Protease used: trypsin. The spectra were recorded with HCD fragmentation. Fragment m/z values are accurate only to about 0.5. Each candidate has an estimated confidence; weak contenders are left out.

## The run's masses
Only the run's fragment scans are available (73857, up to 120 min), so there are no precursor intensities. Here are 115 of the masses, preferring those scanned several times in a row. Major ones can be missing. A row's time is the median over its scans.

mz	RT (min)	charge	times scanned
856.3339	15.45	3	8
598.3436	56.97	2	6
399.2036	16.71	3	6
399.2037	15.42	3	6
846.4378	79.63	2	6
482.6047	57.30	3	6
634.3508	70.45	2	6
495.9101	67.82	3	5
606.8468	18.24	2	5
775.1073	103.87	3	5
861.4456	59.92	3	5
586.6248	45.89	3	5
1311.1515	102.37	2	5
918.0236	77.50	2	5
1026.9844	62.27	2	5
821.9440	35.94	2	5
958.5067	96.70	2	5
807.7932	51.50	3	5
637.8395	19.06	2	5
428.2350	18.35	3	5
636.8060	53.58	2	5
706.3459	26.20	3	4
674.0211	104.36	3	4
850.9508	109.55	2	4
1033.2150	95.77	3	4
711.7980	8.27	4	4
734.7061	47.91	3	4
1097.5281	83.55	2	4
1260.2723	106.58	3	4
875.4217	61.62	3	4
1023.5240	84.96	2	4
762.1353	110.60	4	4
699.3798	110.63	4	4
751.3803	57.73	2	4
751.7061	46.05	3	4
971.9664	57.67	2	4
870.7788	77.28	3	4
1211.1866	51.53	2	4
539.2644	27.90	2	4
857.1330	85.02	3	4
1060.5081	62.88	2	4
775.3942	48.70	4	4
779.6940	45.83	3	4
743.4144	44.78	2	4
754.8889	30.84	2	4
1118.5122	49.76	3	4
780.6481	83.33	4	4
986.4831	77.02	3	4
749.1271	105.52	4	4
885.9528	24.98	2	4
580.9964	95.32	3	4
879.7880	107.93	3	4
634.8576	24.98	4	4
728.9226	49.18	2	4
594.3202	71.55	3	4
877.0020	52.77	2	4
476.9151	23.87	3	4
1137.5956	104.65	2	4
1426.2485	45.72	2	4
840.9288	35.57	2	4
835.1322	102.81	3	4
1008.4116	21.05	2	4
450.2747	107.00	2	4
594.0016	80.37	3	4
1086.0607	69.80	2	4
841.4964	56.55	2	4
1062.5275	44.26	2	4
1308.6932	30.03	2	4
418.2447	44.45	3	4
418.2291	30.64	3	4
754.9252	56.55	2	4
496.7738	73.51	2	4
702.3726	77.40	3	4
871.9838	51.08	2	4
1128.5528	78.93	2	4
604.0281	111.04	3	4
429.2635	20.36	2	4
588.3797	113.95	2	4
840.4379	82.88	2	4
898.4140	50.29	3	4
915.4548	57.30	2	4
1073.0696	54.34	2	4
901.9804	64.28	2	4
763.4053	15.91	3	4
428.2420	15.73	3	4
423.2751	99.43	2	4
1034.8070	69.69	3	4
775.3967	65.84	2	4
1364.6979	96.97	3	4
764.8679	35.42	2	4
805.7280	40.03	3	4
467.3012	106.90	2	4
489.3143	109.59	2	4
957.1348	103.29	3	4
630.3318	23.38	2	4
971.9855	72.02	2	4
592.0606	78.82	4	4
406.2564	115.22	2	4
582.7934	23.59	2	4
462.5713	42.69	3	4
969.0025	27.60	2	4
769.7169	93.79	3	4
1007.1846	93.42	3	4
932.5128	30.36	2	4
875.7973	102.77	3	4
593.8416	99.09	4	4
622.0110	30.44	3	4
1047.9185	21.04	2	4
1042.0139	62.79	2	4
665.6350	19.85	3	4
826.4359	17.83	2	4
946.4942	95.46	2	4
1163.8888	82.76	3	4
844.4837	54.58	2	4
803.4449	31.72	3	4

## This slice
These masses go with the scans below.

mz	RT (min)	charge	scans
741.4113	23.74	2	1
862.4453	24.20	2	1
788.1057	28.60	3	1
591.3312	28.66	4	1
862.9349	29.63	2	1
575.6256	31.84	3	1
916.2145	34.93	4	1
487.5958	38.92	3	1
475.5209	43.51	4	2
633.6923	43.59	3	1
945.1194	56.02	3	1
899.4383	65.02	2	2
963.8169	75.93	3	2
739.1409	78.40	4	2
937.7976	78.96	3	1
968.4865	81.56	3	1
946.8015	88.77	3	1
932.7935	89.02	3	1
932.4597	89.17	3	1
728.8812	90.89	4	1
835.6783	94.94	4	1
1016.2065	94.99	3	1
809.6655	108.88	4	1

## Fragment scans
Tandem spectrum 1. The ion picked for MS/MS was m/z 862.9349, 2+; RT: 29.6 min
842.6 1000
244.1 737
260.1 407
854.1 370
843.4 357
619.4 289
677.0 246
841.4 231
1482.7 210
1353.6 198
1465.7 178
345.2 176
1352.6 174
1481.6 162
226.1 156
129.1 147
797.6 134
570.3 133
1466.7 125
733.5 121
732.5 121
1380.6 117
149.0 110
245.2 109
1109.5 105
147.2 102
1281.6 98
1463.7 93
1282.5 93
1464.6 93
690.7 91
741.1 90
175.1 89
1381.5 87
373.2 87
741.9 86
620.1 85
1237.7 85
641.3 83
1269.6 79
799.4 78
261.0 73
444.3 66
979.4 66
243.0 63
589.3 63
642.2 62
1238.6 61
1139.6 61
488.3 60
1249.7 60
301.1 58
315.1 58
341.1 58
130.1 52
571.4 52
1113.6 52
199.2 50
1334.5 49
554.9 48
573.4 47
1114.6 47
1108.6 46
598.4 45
Peptide call: MQLN(deam)EELRHEVTPK
Certainty: 99%
What each peak is: y1 = 147.2, y2 = 244.1, y4 = 444.3, y5 = 573.4, y8 = 979.4, y9 = 1108.6, y9 2+ = 554.9, y10 = 1237.7, y10 2+ = 619.4, y11 = 1352.6, y11 2+ = 677.0, y12 = 1465.7, y12 2+ = 733.5, y13 2+ = 797.6, b2 = 260.1, b3 = 373.2, b4 = 488.3, b10 = 1281.6, b10 2+ = 641.3, b11 = 1380.6, b12 = 1481.6, y1-H2O = 129.1, y2-H2O = 226.1, y11-H2O = 1334.5, b2-NH3 = 243.0, b12-H2O = 1463.7, a5 = 589.3, y3 or a3 = 345.2, precursor-H2O 2+ = 854.1, y10 13C = 1238.6, b10 13C = 1282.5, b11 13C = 1381.5, y12 13C = 1466.7

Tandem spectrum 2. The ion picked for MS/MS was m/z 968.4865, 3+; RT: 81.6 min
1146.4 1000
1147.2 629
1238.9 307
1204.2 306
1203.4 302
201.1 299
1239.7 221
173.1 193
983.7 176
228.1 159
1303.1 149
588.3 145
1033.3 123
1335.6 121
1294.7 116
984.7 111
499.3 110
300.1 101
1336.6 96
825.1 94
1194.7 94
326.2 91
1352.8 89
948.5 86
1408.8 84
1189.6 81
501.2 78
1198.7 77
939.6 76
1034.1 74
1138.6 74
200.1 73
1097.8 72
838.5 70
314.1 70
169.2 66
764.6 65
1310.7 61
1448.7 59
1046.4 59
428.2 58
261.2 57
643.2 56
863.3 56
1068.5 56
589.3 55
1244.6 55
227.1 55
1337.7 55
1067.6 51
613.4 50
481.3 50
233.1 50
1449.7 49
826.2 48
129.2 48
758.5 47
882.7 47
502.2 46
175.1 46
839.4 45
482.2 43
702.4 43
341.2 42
Peptide call: no reliable match

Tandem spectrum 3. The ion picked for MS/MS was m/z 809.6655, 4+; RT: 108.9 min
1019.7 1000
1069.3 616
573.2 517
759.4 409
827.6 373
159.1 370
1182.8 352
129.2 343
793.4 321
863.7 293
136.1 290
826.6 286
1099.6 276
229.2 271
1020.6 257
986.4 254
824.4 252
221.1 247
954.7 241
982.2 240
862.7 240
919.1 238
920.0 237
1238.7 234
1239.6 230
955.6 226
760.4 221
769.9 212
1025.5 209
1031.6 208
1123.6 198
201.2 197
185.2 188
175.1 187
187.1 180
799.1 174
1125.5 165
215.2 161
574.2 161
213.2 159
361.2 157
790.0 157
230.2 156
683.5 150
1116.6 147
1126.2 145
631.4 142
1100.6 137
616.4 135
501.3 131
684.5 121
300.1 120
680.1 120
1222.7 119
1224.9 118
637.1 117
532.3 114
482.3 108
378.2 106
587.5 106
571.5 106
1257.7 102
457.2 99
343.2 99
Peptide call: LENLRDRLIDQGDDAIAEVLNLWPDADR
Certainty: 99%
What each peak is: y1 = 175.1, y3 = 361.2, y5 = 573.2, y6 = 759.4, y8 = 986.4, y9 = 1099.6, b9 = 1123.6, b10 = 1238.7, b13 2+ = 769.9, b14 2+ = 827.6, b18 2+ = 1019.7, b19 2+ = 1069.3, b20 2+ = 1125.5, b21 2+ = 1182.8, b20-H2O 2+ = 1116.6, a2 = 215.2, imm W = 159.1, y5 13C = 574.2, y6 13C = 760.4, y9 13C = 1100.6, b10 13C = 1239.6

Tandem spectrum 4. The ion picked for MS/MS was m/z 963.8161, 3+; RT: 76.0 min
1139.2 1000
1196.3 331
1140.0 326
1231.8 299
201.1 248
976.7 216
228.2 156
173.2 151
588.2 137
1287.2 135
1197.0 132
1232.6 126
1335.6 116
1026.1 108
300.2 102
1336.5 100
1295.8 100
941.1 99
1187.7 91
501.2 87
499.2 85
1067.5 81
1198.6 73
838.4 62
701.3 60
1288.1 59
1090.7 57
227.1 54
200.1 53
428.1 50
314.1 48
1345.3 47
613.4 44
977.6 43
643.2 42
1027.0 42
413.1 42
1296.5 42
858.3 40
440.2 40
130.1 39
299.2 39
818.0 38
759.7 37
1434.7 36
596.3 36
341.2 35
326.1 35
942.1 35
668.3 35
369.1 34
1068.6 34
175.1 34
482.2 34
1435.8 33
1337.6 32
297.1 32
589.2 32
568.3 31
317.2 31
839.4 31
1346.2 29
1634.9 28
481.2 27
Peptide call: SLVQANPEVAMDSIVHMTQHISPTQR
Certainty: 99%
What each peak is: y1 = 175.1, y4 = 501.2, y5 = 588.2, y6 = 701.3, y7 = 838.4, y9 = 1067.5, y10 = 1198.6, y11 = 1335.6, y11 2+ = 668.3, y12 = 1434.7, y14 = 1634.9, y14 2+ = 818.0, y16 2+ = 941.1, y17 2+ = 976.7, y18 2+ = 1026.1, y19 2+ = 1090.7, y20 2+ = 1139.2, y21 2+ = 1196.3, y22 2+ = 1231.8, y23 2+ = 1295.8, y24 2+ = 1345.3, b2 = 201.1, b3 = 300.2, b4 = 428.1, b5 = 499.2, b6 = 613.4, b8 = 839.4, b5-H2O = 481.2, b5-NH3 = 482.2, b6-NH3 = 596.3, a2 = 173.2, y5 13C = 589.2, y9 13C = 1068.6, y11 13C = 1336.5, y12 13C = 1435.8

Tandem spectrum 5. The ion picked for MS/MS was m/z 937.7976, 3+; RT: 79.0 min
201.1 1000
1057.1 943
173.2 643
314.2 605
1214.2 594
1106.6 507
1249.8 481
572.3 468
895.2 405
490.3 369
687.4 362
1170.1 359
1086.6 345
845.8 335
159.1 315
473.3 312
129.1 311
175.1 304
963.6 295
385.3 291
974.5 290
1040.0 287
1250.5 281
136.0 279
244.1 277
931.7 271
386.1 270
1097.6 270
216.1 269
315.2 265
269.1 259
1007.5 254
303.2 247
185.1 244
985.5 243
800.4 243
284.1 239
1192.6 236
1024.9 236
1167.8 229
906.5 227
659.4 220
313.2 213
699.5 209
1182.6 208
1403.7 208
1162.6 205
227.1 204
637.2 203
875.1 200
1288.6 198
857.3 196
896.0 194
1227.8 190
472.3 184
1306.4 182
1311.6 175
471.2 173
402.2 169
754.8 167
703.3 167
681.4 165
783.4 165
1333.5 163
Peptide call: SLIASQVWDM(ox)NFDSDTNAIDVAVKR
Certainty: 90%
What each peak is: y1 = 175.1, y2 = 303.2, y3 = 402.2, y4 = 473.3, y5 = 572.3, y6 = 687.4, y7 = 800.4, y9 = 985.5, y10 = 1086.6, y12 = 1288.6, y13 = 1403.7, y16 2+ = 906.5, y18 2+ = 1057.1, y19 2+ = 1106.6, y21 2+ = 1214.2, y22 2+ = 1249.8, y23 2+ = 1306.4, b2 = 201.1, b3 = 314.2, b4 = 385.3, b5 = 472.3, b21 2+ = 1170.1, y7-NH3 = 783.4, y19-H2O 2+ = 1097.6, b7-H2O = 681.4, a2 = 173.2, precursor-H2O 3+ = 931.7, imm W = 159.1

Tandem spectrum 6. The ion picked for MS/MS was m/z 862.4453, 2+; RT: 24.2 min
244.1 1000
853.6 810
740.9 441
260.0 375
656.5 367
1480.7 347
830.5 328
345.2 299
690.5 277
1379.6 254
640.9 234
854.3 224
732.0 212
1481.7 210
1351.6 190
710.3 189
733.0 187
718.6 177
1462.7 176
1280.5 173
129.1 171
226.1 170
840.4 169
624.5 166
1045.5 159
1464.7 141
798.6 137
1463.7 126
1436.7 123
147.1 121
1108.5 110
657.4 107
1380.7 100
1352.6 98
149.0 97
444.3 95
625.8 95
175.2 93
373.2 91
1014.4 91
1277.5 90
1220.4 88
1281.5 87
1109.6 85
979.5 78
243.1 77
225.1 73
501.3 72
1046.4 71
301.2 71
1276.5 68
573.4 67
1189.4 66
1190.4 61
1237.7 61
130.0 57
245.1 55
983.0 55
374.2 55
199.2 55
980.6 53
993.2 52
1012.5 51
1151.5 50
Compared with scan 1, the neutral mass is about 0.98 Da lighter. Recurring here: that scan's b10 2+, y1, y2, y4, y5, y8, y9 and y10.
Peptide call: MQLNEELRHEVTPK
Certainty: 99%
What each peak is: y1 = 147.1, y2 = 244.1, y4 = 444.3, y5 = 573.4, y6 = 710.3, y8 = 979.5, y9 = 1108.5, y10 = 1237.7, y11 = 1351.6, y12 = 1464.7, b2 = 260.0, b3 = 373.2, b8 = 1014.4, b9 = 1151.5, b10 = 1280.5, b10 2+ = 640.9, b11 = 1379.6, b11 2+ = 690.5, b12 = 1480.7, b12 2+ = 740.9, y1-H2O = 129.1, y2-H2O = 226.1, b2-NH3 = 243.1, b7-H2O = 840.4, b12-H2O = 1462.7, y3 or a3 = 345.2, precursor-H2O 2+ = 853.6, y8 13C = 980.6, y9 13C = 1109.6, b10 13C = 1281.5, y11 13C = 1352.6, b11 13C = 1380.7, b12-H2O 13C = 1463.7, b12 13C = 1481.7

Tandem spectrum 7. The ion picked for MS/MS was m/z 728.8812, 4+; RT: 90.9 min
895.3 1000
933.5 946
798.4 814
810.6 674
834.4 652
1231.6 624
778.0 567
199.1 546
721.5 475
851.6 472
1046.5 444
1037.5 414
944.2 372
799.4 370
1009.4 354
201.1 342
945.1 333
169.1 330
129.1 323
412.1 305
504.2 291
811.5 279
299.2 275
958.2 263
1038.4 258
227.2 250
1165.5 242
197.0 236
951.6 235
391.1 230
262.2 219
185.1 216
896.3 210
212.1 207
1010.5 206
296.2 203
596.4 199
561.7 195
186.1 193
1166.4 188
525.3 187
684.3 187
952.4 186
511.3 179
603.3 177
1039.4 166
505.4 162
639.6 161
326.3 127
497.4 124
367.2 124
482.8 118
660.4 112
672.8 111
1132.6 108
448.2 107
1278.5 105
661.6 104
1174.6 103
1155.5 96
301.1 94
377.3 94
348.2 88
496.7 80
Peptide call: DLLREGNPNLSFIYLKGDFDVIESR via the M+2 peak
Certainty: 95%
What each peak is: y2 = 262.2, y3 = 391.1, y4 = 504.2, y5 = 603.3, y9 = 1037.5, y10 = 1165.5, y11 = 1278.5, y12 2+ = 721.5, y13 2+ = 778.0, y14 2+ = 851.6, y16 2+ = 951.6, y17 3+ = 672.8, b6 = 684.3, b7 = 798.4, b8 2+ = 448.2, b9 = 1009.4, b10 2+ = 561.7, a2 = 201.1, y15 2+ or b8 = 895.3, b7 13C = 799.4, b9 13C = 1010.5, y9 13C = 1038.4, y10 13C = 1166.4

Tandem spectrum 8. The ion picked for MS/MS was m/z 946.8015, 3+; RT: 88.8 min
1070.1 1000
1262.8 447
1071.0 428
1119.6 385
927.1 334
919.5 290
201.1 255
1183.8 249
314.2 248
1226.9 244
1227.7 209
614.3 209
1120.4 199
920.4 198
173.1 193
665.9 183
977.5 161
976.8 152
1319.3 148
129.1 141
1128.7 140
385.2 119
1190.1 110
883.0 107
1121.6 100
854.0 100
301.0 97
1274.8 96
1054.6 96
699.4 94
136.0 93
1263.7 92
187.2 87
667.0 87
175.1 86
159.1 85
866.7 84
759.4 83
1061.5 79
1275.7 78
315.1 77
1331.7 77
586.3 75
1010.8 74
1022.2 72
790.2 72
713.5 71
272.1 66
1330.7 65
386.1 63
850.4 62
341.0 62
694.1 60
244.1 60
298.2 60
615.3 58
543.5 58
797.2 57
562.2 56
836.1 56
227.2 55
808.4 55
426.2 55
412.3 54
Peptide call: unidentified

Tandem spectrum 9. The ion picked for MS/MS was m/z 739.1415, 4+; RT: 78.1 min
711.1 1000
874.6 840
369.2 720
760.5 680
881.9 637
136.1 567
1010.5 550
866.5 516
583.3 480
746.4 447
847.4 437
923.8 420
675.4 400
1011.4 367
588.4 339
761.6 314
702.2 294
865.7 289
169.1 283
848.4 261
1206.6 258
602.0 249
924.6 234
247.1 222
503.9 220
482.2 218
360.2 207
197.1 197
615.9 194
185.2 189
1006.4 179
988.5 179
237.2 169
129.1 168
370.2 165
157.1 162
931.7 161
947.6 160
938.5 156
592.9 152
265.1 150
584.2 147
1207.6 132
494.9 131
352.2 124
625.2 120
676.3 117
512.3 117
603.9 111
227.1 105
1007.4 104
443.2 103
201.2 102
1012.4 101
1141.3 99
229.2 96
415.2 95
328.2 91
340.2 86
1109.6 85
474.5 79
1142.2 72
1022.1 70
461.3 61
Peptide call: QAFHSAHVQPVFAVLDPVYTYTLPPR
Certainty: 99%
What each peak is: y3 = 369.2, y3 2+ = 185.2, y4 = 482.2, y5 = 583.3, y6 = 746.4, y7 = 847.4, y8 = 1010.5, y9 = 1109.6, y10 = 1206.6, y10 2+ = 603.9, b9 = 1006.4, b9 2+ = 503.9, b11 2+ = 602.0, b12 2+ = 675.4, b13 2+ = 711.1, b13 3+ = 474.5, b14 2+ = 760.5, b16 2+ = 874.6, b17 3+ = 615.9, y1-H2O = 157.1, b6-NH3 = 625.2, imm Y = 136.1, y3 13C = 370.2, y5 13C = 584.2, y7 13C = 848.4, b9 13C = 1007.4, y8 13C = 1011.4, y10 13C = 1207.6

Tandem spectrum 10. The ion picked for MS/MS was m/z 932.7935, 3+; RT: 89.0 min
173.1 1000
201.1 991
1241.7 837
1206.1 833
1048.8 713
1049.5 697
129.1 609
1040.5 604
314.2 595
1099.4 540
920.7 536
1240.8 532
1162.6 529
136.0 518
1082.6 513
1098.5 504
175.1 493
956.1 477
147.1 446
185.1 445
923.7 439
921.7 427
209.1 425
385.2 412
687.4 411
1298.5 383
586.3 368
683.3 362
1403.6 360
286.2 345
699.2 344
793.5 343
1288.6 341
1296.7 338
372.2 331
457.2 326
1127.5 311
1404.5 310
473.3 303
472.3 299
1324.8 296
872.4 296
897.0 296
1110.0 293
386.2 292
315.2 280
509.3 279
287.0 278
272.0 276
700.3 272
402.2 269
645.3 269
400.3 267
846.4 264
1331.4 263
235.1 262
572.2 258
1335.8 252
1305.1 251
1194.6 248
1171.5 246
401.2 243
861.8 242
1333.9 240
Peptide call: SLIASQVWDMNFDSDTNAIDVAVKR via the M+1 peak
Certainty: 90%
What each peak is: y1 = 175.1, y3 = 402.2, y4 = 473.3, y6 = 687.4, y12 = 1288.6, y13 = 1403.6, y17 2+ = 956.1, y18 2+ = 1049.5, y19 2+ = 1098.5, y21 2+ = 1206.1, y22 2+ = 1241.7, y23 2+ = 1298.5, b2 = 201.1, b3 = 314.2, b4 = 385.2, b5 = 472.3, b15-H2O 2+ = 846.4, b16-H2O 2+ = 897.0, a2 = 173.1, a3 = 286.2, y5 or a6 = 572.2, y13 13C = 1404.5

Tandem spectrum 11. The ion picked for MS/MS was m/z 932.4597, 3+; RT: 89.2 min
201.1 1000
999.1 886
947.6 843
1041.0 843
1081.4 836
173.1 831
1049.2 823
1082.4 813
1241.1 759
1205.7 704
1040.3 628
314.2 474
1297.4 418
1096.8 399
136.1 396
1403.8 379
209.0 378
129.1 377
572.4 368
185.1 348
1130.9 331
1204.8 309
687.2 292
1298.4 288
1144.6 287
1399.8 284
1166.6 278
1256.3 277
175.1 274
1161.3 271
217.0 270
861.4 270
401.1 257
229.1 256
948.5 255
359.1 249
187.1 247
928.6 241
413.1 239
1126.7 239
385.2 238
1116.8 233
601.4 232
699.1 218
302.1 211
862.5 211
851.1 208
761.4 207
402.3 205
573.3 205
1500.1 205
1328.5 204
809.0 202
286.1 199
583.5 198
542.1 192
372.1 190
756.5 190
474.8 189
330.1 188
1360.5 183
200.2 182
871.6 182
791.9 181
Compared with scan 5, this peptide measures about 16.01 Da lighter. Shared peaks include that scan's b2, b3, b4, y1, y3, y5 and y13. Moved by the same mass, divided by the ion's charge: scan 5's y18 2+ to 1049.2.
Peptide call: SLIASQVWDMNFDSDTNAIDVAVKR
Certainty: 99%
What each peak is: y1 = 175.1, y3 = 402.3, y5 = 572.4, y8 = 871.6, y11 2+ = 601.4, y13 = 1403.8, y18 2+ = 1049.2, b2 = 201.1, b3 = 314.2, b4 = 385.2, a2 = 173.1, a3 or y2-NH3 = 286.1

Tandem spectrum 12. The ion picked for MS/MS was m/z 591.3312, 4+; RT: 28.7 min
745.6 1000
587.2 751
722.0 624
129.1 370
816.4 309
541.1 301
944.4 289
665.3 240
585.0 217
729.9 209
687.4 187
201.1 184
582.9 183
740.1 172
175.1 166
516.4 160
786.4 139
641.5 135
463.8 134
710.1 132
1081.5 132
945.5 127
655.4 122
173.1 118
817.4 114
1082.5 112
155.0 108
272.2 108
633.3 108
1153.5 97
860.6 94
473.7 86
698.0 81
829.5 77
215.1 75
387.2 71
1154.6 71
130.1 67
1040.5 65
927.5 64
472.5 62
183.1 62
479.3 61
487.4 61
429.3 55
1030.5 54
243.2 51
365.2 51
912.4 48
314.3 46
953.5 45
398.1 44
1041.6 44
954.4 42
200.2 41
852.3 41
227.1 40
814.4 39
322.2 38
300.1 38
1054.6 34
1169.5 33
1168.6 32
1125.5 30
Peptide call: KAAESRPAPFLIHQESNVIVR
Certainty: 99%
What each peak is: y1 = 175.1, y3 = 387.2, y6 = 687.4, y7 = 816.4, y8 = 944.4, y9 = 1081.5, y9 2+ = 541.1, y15 2+ = 860.6, y17 3+ = 655.4, y18 3+ = 698.0, y19 3+ = 722.0, y20 3+ = 745.6, b2 = 200.2, b4 2+ = 201.1, b6 2+ = 322.2, b11 = 1168.6, b11 2+ = 585.0, b12 2+ = 641.5, b13 2+ = 710.1, b13 3+ = 473.7, b14 3+ = 516.4, y8-NH3 = 927.5, b2-NH3 = 183.1, b15-H2O 2+ = 829.5, a3 = 243.2, y7 13C = 817.4, y8 13C = 945.5, y9 13C = 1082.5

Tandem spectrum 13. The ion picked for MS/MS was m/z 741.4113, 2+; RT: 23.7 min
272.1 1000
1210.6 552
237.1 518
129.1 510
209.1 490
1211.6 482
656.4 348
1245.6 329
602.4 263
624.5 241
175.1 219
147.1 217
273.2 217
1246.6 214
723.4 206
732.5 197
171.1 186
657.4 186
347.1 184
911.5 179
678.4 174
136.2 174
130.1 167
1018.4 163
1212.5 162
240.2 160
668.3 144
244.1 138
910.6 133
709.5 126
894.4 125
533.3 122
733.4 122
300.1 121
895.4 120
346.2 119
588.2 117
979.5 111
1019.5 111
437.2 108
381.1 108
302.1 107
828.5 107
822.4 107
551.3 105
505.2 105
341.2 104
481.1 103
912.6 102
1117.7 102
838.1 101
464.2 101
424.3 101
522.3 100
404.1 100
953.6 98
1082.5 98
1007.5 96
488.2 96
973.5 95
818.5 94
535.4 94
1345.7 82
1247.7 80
Peptide call: HVQVAEMVIEKAK
Certainty: 99%
What each peak is: y1 = 147.1, y3 = 346.2, y5 = 588.2, y7 = 818.5, y9 = 1018.4, y10 = 1117.7, y11 = 1245.6, b2 = 237.1, b4 = 464.2, b5 = 535.4, b8 = 894.4, b9 = 1007.5, y1-H2O = 129.1, b3-H2O = 347.1, a2 = 209.1, precursor-H2O 2+ = 732.5, y9 13C = 1019.5

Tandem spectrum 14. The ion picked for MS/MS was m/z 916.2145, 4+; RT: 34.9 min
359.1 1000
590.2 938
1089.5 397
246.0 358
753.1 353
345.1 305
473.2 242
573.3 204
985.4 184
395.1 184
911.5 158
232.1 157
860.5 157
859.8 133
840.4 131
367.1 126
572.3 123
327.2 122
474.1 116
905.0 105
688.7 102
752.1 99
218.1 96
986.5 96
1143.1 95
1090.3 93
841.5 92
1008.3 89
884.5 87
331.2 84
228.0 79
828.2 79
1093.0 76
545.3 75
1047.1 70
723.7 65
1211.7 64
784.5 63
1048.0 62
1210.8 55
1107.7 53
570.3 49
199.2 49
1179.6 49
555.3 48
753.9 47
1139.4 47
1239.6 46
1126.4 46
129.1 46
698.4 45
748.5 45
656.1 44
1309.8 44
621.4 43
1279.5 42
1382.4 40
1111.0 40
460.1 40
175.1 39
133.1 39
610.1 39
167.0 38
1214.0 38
Peptide call: LSGHPEFEAGNVHTDFIPQHHKDLLPSHSTIAK via the M+2 peak
Certainty: 80%
Runners-up: LSGHPEFEAGN(deam)VHTDFIPQHHKDLLPSHSTIAK via the M+1 peak (10%)
The extra dalton could be deamidation or an isotope peak.
What each peak is, assuming the first: y2 = 218.1, y3 = 331.2, y8 = 840.4, y12 = 1309.8, y16 2+ = 905.0, y20 2+ = 1143.1, y21 2+ = 1211.7, y25 2+ = 1382.4, y29 3+ = 1089.5, b4 = 395.1, b6 = 621.4, b11 = 1139.4, b11 2+ = 570.3, b13 2+ = 688.7, b20 2+ = 1107.7, y1-H2O = 129.1, a4 = 367.1, precursor-H2O 4+ = 911.5

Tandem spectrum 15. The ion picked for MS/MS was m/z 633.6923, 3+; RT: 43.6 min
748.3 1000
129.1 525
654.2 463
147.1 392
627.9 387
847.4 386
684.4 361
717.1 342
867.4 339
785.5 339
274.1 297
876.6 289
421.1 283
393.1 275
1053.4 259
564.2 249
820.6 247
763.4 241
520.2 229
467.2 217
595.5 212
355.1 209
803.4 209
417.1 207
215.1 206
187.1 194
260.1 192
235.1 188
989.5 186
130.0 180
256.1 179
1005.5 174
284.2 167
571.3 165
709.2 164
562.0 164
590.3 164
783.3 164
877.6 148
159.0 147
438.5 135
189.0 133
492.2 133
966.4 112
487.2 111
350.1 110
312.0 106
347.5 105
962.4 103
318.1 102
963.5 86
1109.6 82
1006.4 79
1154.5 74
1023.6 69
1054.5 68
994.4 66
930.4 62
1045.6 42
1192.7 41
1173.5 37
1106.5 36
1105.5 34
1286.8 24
Peptide call: DTLHLEGKELEFKVIK
Certainty: 99%
What each peak is: y1 = 147.1, y2 = 260.1, y4 = 487.2, y6 = 763.4, y7 = 876.6, y12 2+ = 717.1, y13 2+ = 785.5, b4 = 467.2, b6 = 709.2, b6 2+ = 355.1, b9 = 1023.6, b14 2+ = 820.6, y1-H2O = 129.1, y10-NH3 = 1173.5, b3-H2O = 312.0, b7-H2O = 748.3, a2 = 189.0, y8 or b9-H2O = 1005.5, precursor-H2O 3+ = 627.9, y7 13C = 877.6

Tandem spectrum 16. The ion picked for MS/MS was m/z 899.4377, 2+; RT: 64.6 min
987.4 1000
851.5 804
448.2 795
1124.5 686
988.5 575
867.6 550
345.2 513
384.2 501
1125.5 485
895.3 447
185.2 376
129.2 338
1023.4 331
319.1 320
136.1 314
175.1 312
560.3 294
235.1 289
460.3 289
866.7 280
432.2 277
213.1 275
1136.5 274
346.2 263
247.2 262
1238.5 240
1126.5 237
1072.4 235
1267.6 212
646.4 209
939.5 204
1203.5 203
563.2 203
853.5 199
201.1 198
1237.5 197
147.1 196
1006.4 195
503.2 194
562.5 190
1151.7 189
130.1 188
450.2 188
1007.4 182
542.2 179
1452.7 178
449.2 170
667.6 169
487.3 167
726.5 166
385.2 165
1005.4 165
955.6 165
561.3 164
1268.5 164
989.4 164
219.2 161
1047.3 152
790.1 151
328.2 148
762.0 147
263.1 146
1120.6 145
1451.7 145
Peptide call: VINGFMIQGGGFEPGM(ox)K
Certainty: 98%
What each peak is: y1 = 147.1, y4 = 448.2, y9 = 895.3, y10 = 1023.4, y11 = 1136.5, y12 = 1267.6, b2 = 213.1, b4 = 384.2, y1-H2O = 129.2, y10-H2O = 1005.4, y10-NH3 = 1006.4, b12-H2O = 1203.5, a2 = 185.2, a5 or y10-H2O 2+ = 503.2, b4 13C = 385.2, y4 13C = 449.2, y12 13C = 1268.5

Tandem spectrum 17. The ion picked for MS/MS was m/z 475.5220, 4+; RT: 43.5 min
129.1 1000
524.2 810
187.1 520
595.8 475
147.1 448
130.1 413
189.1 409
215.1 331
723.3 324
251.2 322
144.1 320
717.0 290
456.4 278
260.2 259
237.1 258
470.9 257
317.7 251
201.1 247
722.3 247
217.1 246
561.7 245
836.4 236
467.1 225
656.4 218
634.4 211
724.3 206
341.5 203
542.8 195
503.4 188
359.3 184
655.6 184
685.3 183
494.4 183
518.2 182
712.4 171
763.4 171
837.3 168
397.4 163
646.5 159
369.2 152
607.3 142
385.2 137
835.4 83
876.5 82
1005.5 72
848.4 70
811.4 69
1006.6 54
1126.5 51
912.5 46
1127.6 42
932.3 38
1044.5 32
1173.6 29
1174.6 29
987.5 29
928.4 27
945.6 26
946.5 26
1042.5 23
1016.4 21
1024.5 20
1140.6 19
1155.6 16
Same neutral mass as scan 15, at another charge and at about the same time. Recurring here: that scan's b4, y1, y2, y6 and y12 2+.
Peptide call: DTLHLEGKELEFKVIK
Certainty: 99%
What each peak is: y1 = 147.1, y2 = 260.2, y3 = 359.3, y5 = 634.4, y5 2+ = 317.7, y6 = 763.4, y10 2+ = 595.8, y12 2+ = 717.0, y13 3+ = 524.2, y14 3+ = 561.7, b2 = 217.1, b4 = 467.1, y1-H2O = 129.1, y8-H2O = 987.5, y8-H2O 2+ = 494.4, b14-H2O 2+ = 811.4, a2 = 189.1, y8 2+ or b9-H2O 2+ = 503.4, y7 or b8-H2O = 876.5

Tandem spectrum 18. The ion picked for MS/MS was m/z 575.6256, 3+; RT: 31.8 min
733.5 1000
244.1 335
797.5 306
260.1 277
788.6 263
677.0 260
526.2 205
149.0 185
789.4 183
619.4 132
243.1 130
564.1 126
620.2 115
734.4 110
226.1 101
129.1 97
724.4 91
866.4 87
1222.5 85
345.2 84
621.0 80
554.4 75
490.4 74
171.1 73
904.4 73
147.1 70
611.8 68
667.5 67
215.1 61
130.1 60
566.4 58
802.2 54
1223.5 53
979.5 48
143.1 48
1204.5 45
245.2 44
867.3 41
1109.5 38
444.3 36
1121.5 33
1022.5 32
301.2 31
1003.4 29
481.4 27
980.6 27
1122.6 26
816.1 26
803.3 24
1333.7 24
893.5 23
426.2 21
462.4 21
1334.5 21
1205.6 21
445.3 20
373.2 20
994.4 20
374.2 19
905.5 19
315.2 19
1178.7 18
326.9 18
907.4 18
The same neutral mass as scan 1, in a different charge state, but 2 min later. The peaks in common include that scan's y1, y2, y4, y8, y10 2+, y11 2+, y12 2+ and y13 2+.
Peptide call: MQLN(deam)EELRHEVTPK
Certainty: 90%
What each peak is: y1 = 147.1, y2 = 244.1, y3 = 345.2, y4 = 444.3, y7 = 866.4, y8 = 979.5, y8 2+ = 490.4, y10 2+ = 619.4, y11 2+ = 677.0, y12 2+ = 733.5, y13 2+ = 797.5, b2 = 260.1, b3 = 373.2, y1-H2O = 129.1, y2-H2O = 226.1, y4-H2O = 426.2, y8-H2O 2+ = 481.4, y12-H2O 2+ = 724.4, y13-H2O 2+ = 788.6, b2-NH3 = 243.1, y7 13C = 867.3, y8 13C = 980.6

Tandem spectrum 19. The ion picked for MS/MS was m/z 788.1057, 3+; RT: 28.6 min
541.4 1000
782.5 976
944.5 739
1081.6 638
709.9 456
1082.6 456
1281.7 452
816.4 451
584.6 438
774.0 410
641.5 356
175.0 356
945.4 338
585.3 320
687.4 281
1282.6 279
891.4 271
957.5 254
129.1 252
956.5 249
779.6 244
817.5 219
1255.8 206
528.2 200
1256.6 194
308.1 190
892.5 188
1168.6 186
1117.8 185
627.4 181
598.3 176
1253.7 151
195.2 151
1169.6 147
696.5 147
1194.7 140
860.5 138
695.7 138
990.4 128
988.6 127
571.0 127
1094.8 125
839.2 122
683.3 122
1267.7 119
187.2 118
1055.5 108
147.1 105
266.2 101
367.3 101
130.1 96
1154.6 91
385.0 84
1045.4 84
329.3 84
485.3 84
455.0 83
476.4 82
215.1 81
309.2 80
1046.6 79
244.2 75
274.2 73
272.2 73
Same neutral mass as scan 12, at another charge and at about the same time. Shared peaks include that scan's b13 2+, y1, y6, y7, y8, y9, y9 2+ and y15 2+.
Peptide call: KAAESRPAPFLIHQESNVIVR
Certainty: 99%
What each peak is: y1 = 175.0, y2 = 274.2, y6 = 687.4, y7 = 816.4, y8 = 944.5, y9 = 1081.6, y9 2+ = 541.4, y10 = 1194.7, y15 2+ = 860.5, y20 2+ = 1117.8, b9 2+ = 455.0, b10 = 1055.5, b10 2+ = 528.2, b11 = 1168.6, b11 2+ = 584.6, b12 = 1281.7, b12 2+ = 641.5, b13 2+ = 709.9, b14 2+ = 774.0, b18 2+ = 988.6, b19 2+ = 1045.4, b20 2+ = 1094.8, b9-NH3 = 891.4, y7 13C = 817.5, b9-NH3 13C = 892.5, y8 13C = 945.4, y9 13C = 1082.6, b11 13C = 1169.6, b12 13C = 1282.6

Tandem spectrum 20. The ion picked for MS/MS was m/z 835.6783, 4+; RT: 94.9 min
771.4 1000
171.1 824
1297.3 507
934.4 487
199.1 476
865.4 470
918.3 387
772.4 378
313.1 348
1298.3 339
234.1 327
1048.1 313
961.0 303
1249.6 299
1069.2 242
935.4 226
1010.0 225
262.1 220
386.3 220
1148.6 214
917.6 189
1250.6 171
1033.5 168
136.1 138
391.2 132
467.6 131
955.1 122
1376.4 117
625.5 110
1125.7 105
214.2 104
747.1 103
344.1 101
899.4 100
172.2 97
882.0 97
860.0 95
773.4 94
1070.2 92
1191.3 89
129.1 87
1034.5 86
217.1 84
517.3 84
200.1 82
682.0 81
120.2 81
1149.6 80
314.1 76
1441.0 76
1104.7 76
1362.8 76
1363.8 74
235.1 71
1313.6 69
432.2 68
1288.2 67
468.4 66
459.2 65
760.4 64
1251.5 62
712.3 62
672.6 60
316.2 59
Peptide call: VVNFEGTPDMIGKFVDVEITDVYPNSLRGK
Certainty: 90%
What each peak is: y7 = 771.4, y7 2+ = 386.3, y8 = 934.4, y8 2+ = 467.6, y9 = 1033.5, y9 2+ = 517.3, y10 = 1148.6, y11 = 1249.6, y11 2+ = 625.5, y12 = 1362.8, y12 2+ = 682.0, y19 2+ = 1069.2, y20 2+ = 1125.7, y21 2+ = 1191.3, y23 2+ = 1297.3, y23 3+ = 865.4, y25 2+ = 1376.4, y26 2+ = 1441.0, y26 3+ = 961.0, y27 3+ = 1010.0, y28 3+ = 1048.1, b2 = 199.1, b3 = 313.1, y1-H2O = 129.1, y23-H2O 2+ = 1288.2, a2 = 171.1, a4 = 432.2, imm F = 120.2, imm Y = 136.1, y7 13C = 772.4, y8 13C = 935.4, y9 13C = 1034.5, y10 13C = 1149.6, y11 13C = 1250.6, y12 13C = 1363.8

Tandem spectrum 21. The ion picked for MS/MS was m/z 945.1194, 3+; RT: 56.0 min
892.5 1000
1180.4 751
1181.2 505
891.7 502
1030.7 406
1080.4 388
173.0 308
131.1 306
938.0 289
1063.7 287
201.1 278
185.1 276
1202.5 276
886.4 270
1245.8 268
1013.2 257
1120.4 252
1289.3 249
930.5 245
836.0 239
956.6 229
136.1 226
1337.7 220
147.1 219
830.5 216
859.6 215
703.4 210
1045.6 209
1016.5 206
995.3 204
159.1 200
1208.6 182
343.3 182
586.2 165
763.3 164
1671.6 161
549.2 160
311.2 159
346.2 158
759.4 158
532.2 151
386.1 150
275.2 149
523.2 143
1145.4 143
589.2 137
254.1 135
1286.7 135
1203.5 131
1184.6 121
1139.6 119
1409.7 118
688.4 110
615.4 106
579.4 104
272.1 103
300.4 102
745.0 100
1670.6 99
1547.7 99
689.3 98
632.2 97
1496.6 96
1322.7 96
Peptide call: (carb)-IKSMFLQMGTTAGPPGEAGGGAGMAEAPR
Certainty: 60%
What each peak is: y2 = 272.1, y3 = 343.3, y9 = 859.6, b6 = 763.3, b7 = 891.7, b10 = 1180.4, b13 = 1409.7, b21 2+ = 1016.5, b23 2+ = 1080.4, y2-H2O = 254.1, b14-H2O 2+ = 745.0, b17-H2O 2+ = 886.4, b10 13C = 1181.2

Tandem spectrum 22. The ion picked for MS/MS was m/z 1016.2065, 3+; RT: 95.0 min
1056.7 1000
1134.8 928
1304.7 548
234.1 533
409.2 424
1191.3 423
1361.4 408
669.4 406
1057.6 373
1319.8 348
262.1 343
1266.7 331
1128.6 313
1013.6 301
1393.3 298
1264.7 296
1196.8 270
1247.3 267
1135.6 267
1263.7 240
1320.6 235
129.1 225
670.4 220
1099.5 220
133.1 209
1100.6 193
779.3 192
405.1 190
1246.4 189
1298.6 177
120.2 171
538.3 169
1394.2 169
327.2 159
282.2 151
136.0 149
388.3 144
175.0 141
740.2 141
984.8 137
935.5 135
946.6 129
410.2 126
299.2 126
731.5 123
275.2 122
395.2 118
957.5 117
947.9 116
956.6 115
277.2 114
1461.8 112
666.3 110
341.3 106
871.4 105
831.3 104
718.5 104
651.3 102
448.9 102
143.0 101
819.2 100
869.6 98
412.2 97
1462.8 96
Peptide call: NFFEQLGVPTHLSDYGLDGSSIPALLKK
Certainty: 90%
What each peak is: y2 = 275.2, y3 = 388.3, y6 = 669.4, y8 = 869.6, y9 = 956.6, y10 = 1013.6, y11 = 1128.6, y13 = 1298.6, y14 = 1461.8, y14 2+ = 731.5, y18 2+ = 957.5, y20 2+ = 1056.7, y22 2+ = 1134.8, y23 2+ = 1191.3, y25 2+ = 1319.8, y26 2+ = 1393.3, b2 = 262.1, b3 = 409.2, b4 = 538.3, b5 = 666.3, b6 = 779.3, b8 = 935.5, y1-H2O = 129.1, y24-H2O 2+ = 1246.4, b24-H2O 2+ = 1264.7, a2 = 234.1, imm Y = 136.0, b3 13C = 410.2, y6 13C = 670.4, y14 13C = 1462.8

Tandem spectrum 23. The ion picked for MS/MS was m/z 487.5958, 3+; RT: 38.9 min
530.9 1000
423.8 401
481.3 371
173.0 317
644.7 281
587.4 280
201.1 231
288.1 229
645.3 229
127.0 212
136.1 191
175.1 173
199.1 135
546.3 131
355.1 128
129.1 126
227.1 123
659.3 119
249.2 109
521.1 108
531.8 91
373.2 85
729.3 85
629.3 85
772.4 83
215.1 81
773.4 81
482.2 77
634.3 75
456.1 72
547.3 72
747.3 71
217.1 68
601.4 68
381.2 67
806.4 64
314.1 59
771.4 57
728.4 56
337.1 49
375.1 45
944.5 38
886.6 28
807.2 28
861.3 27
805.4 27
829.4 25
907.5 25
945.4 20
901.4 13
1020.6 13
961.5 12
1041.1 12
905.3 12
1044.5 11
Peptide call: GDDIVDTVTLTRR
Certainty: 99%
What each peak is: y1 = 175.1, y6 3+ = 249.2, y7 2+ = 423.8, y8 = 961.5, y8 2+ = 481.3, y9 2+ = 530.9, y10 2+ = 587.4, y11 2+ = 644.7, b2 = 173.0, b3 = 288.1, b4 2+ = 201.1, y2-NH3 = 314.1, y5-NH3 = 629.3, y6-NH3 = 728.4, y7-NH3 = 829.4, y8-NH3 = 944.5, y6 2+ or a4 = 373.2, y8-NH3 13C = 945.4

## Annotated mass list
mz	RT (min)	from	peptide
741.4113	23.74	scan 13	HVQVAEMVIEKAK
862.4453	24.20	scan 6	MQLNEELRHEVTPK
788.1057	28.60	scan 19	KAAESRPAPFLIHQESNVIVR
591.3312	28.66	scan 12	KAAESRPAPFLIHQESNVIVR
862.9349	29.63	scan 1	MQLN(deam)EELRHEVTPK
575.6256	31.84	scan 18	MQLN(deam)EELRHEVTPK
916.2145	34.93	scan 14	LSGHPEFEAGNVHTDFIPQHHKDLLPSHSTIAK via the M+2 peak (uncertain)
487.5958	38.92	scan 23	GDDIVDTVTLTRR
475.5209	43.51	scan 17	DTLHLEGKELEFKVIK
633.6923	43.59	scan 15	DTLHLEGKELEFKVIK
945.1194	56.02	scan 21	(carb)-IKSMFLQMGTTAGPPGEAGGGAGMAEAPR (uncertain)
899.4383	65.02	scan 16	VINGFMIQGGGFEPGM(ox)K
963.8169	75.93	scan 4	SLVQANPEVAMDSIVHMTQHISPTQR
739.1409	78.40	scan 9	QAFHSAHVQPVFAVLDPVYTYTLPPR
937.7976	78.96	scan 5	SLIASQVWDM(ox)NFDSDTNAIDVAVKR
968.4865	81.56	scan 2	unknown
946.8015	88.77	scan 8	unknown
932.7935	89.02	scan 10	SLIASQVWDMNFDSDTNAIDVAVKR via the M+1 peak
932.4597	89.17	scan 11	SLIASQVWDMNFDSDTNAIDVAVKR
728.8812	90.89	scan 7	DLLREGNPNLSFIYLKGDFDVIESR via the M+2 peak
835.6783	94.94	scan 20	VVNFEGTPDMIGKFVDVEITDVYPNSLRGK
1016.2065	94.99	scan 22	NFFEQLGVPTHLSDYGLDGSSIPALLKK
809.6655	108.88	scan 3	LENLRDRLIDQGDDAIAEVLNLWPDADR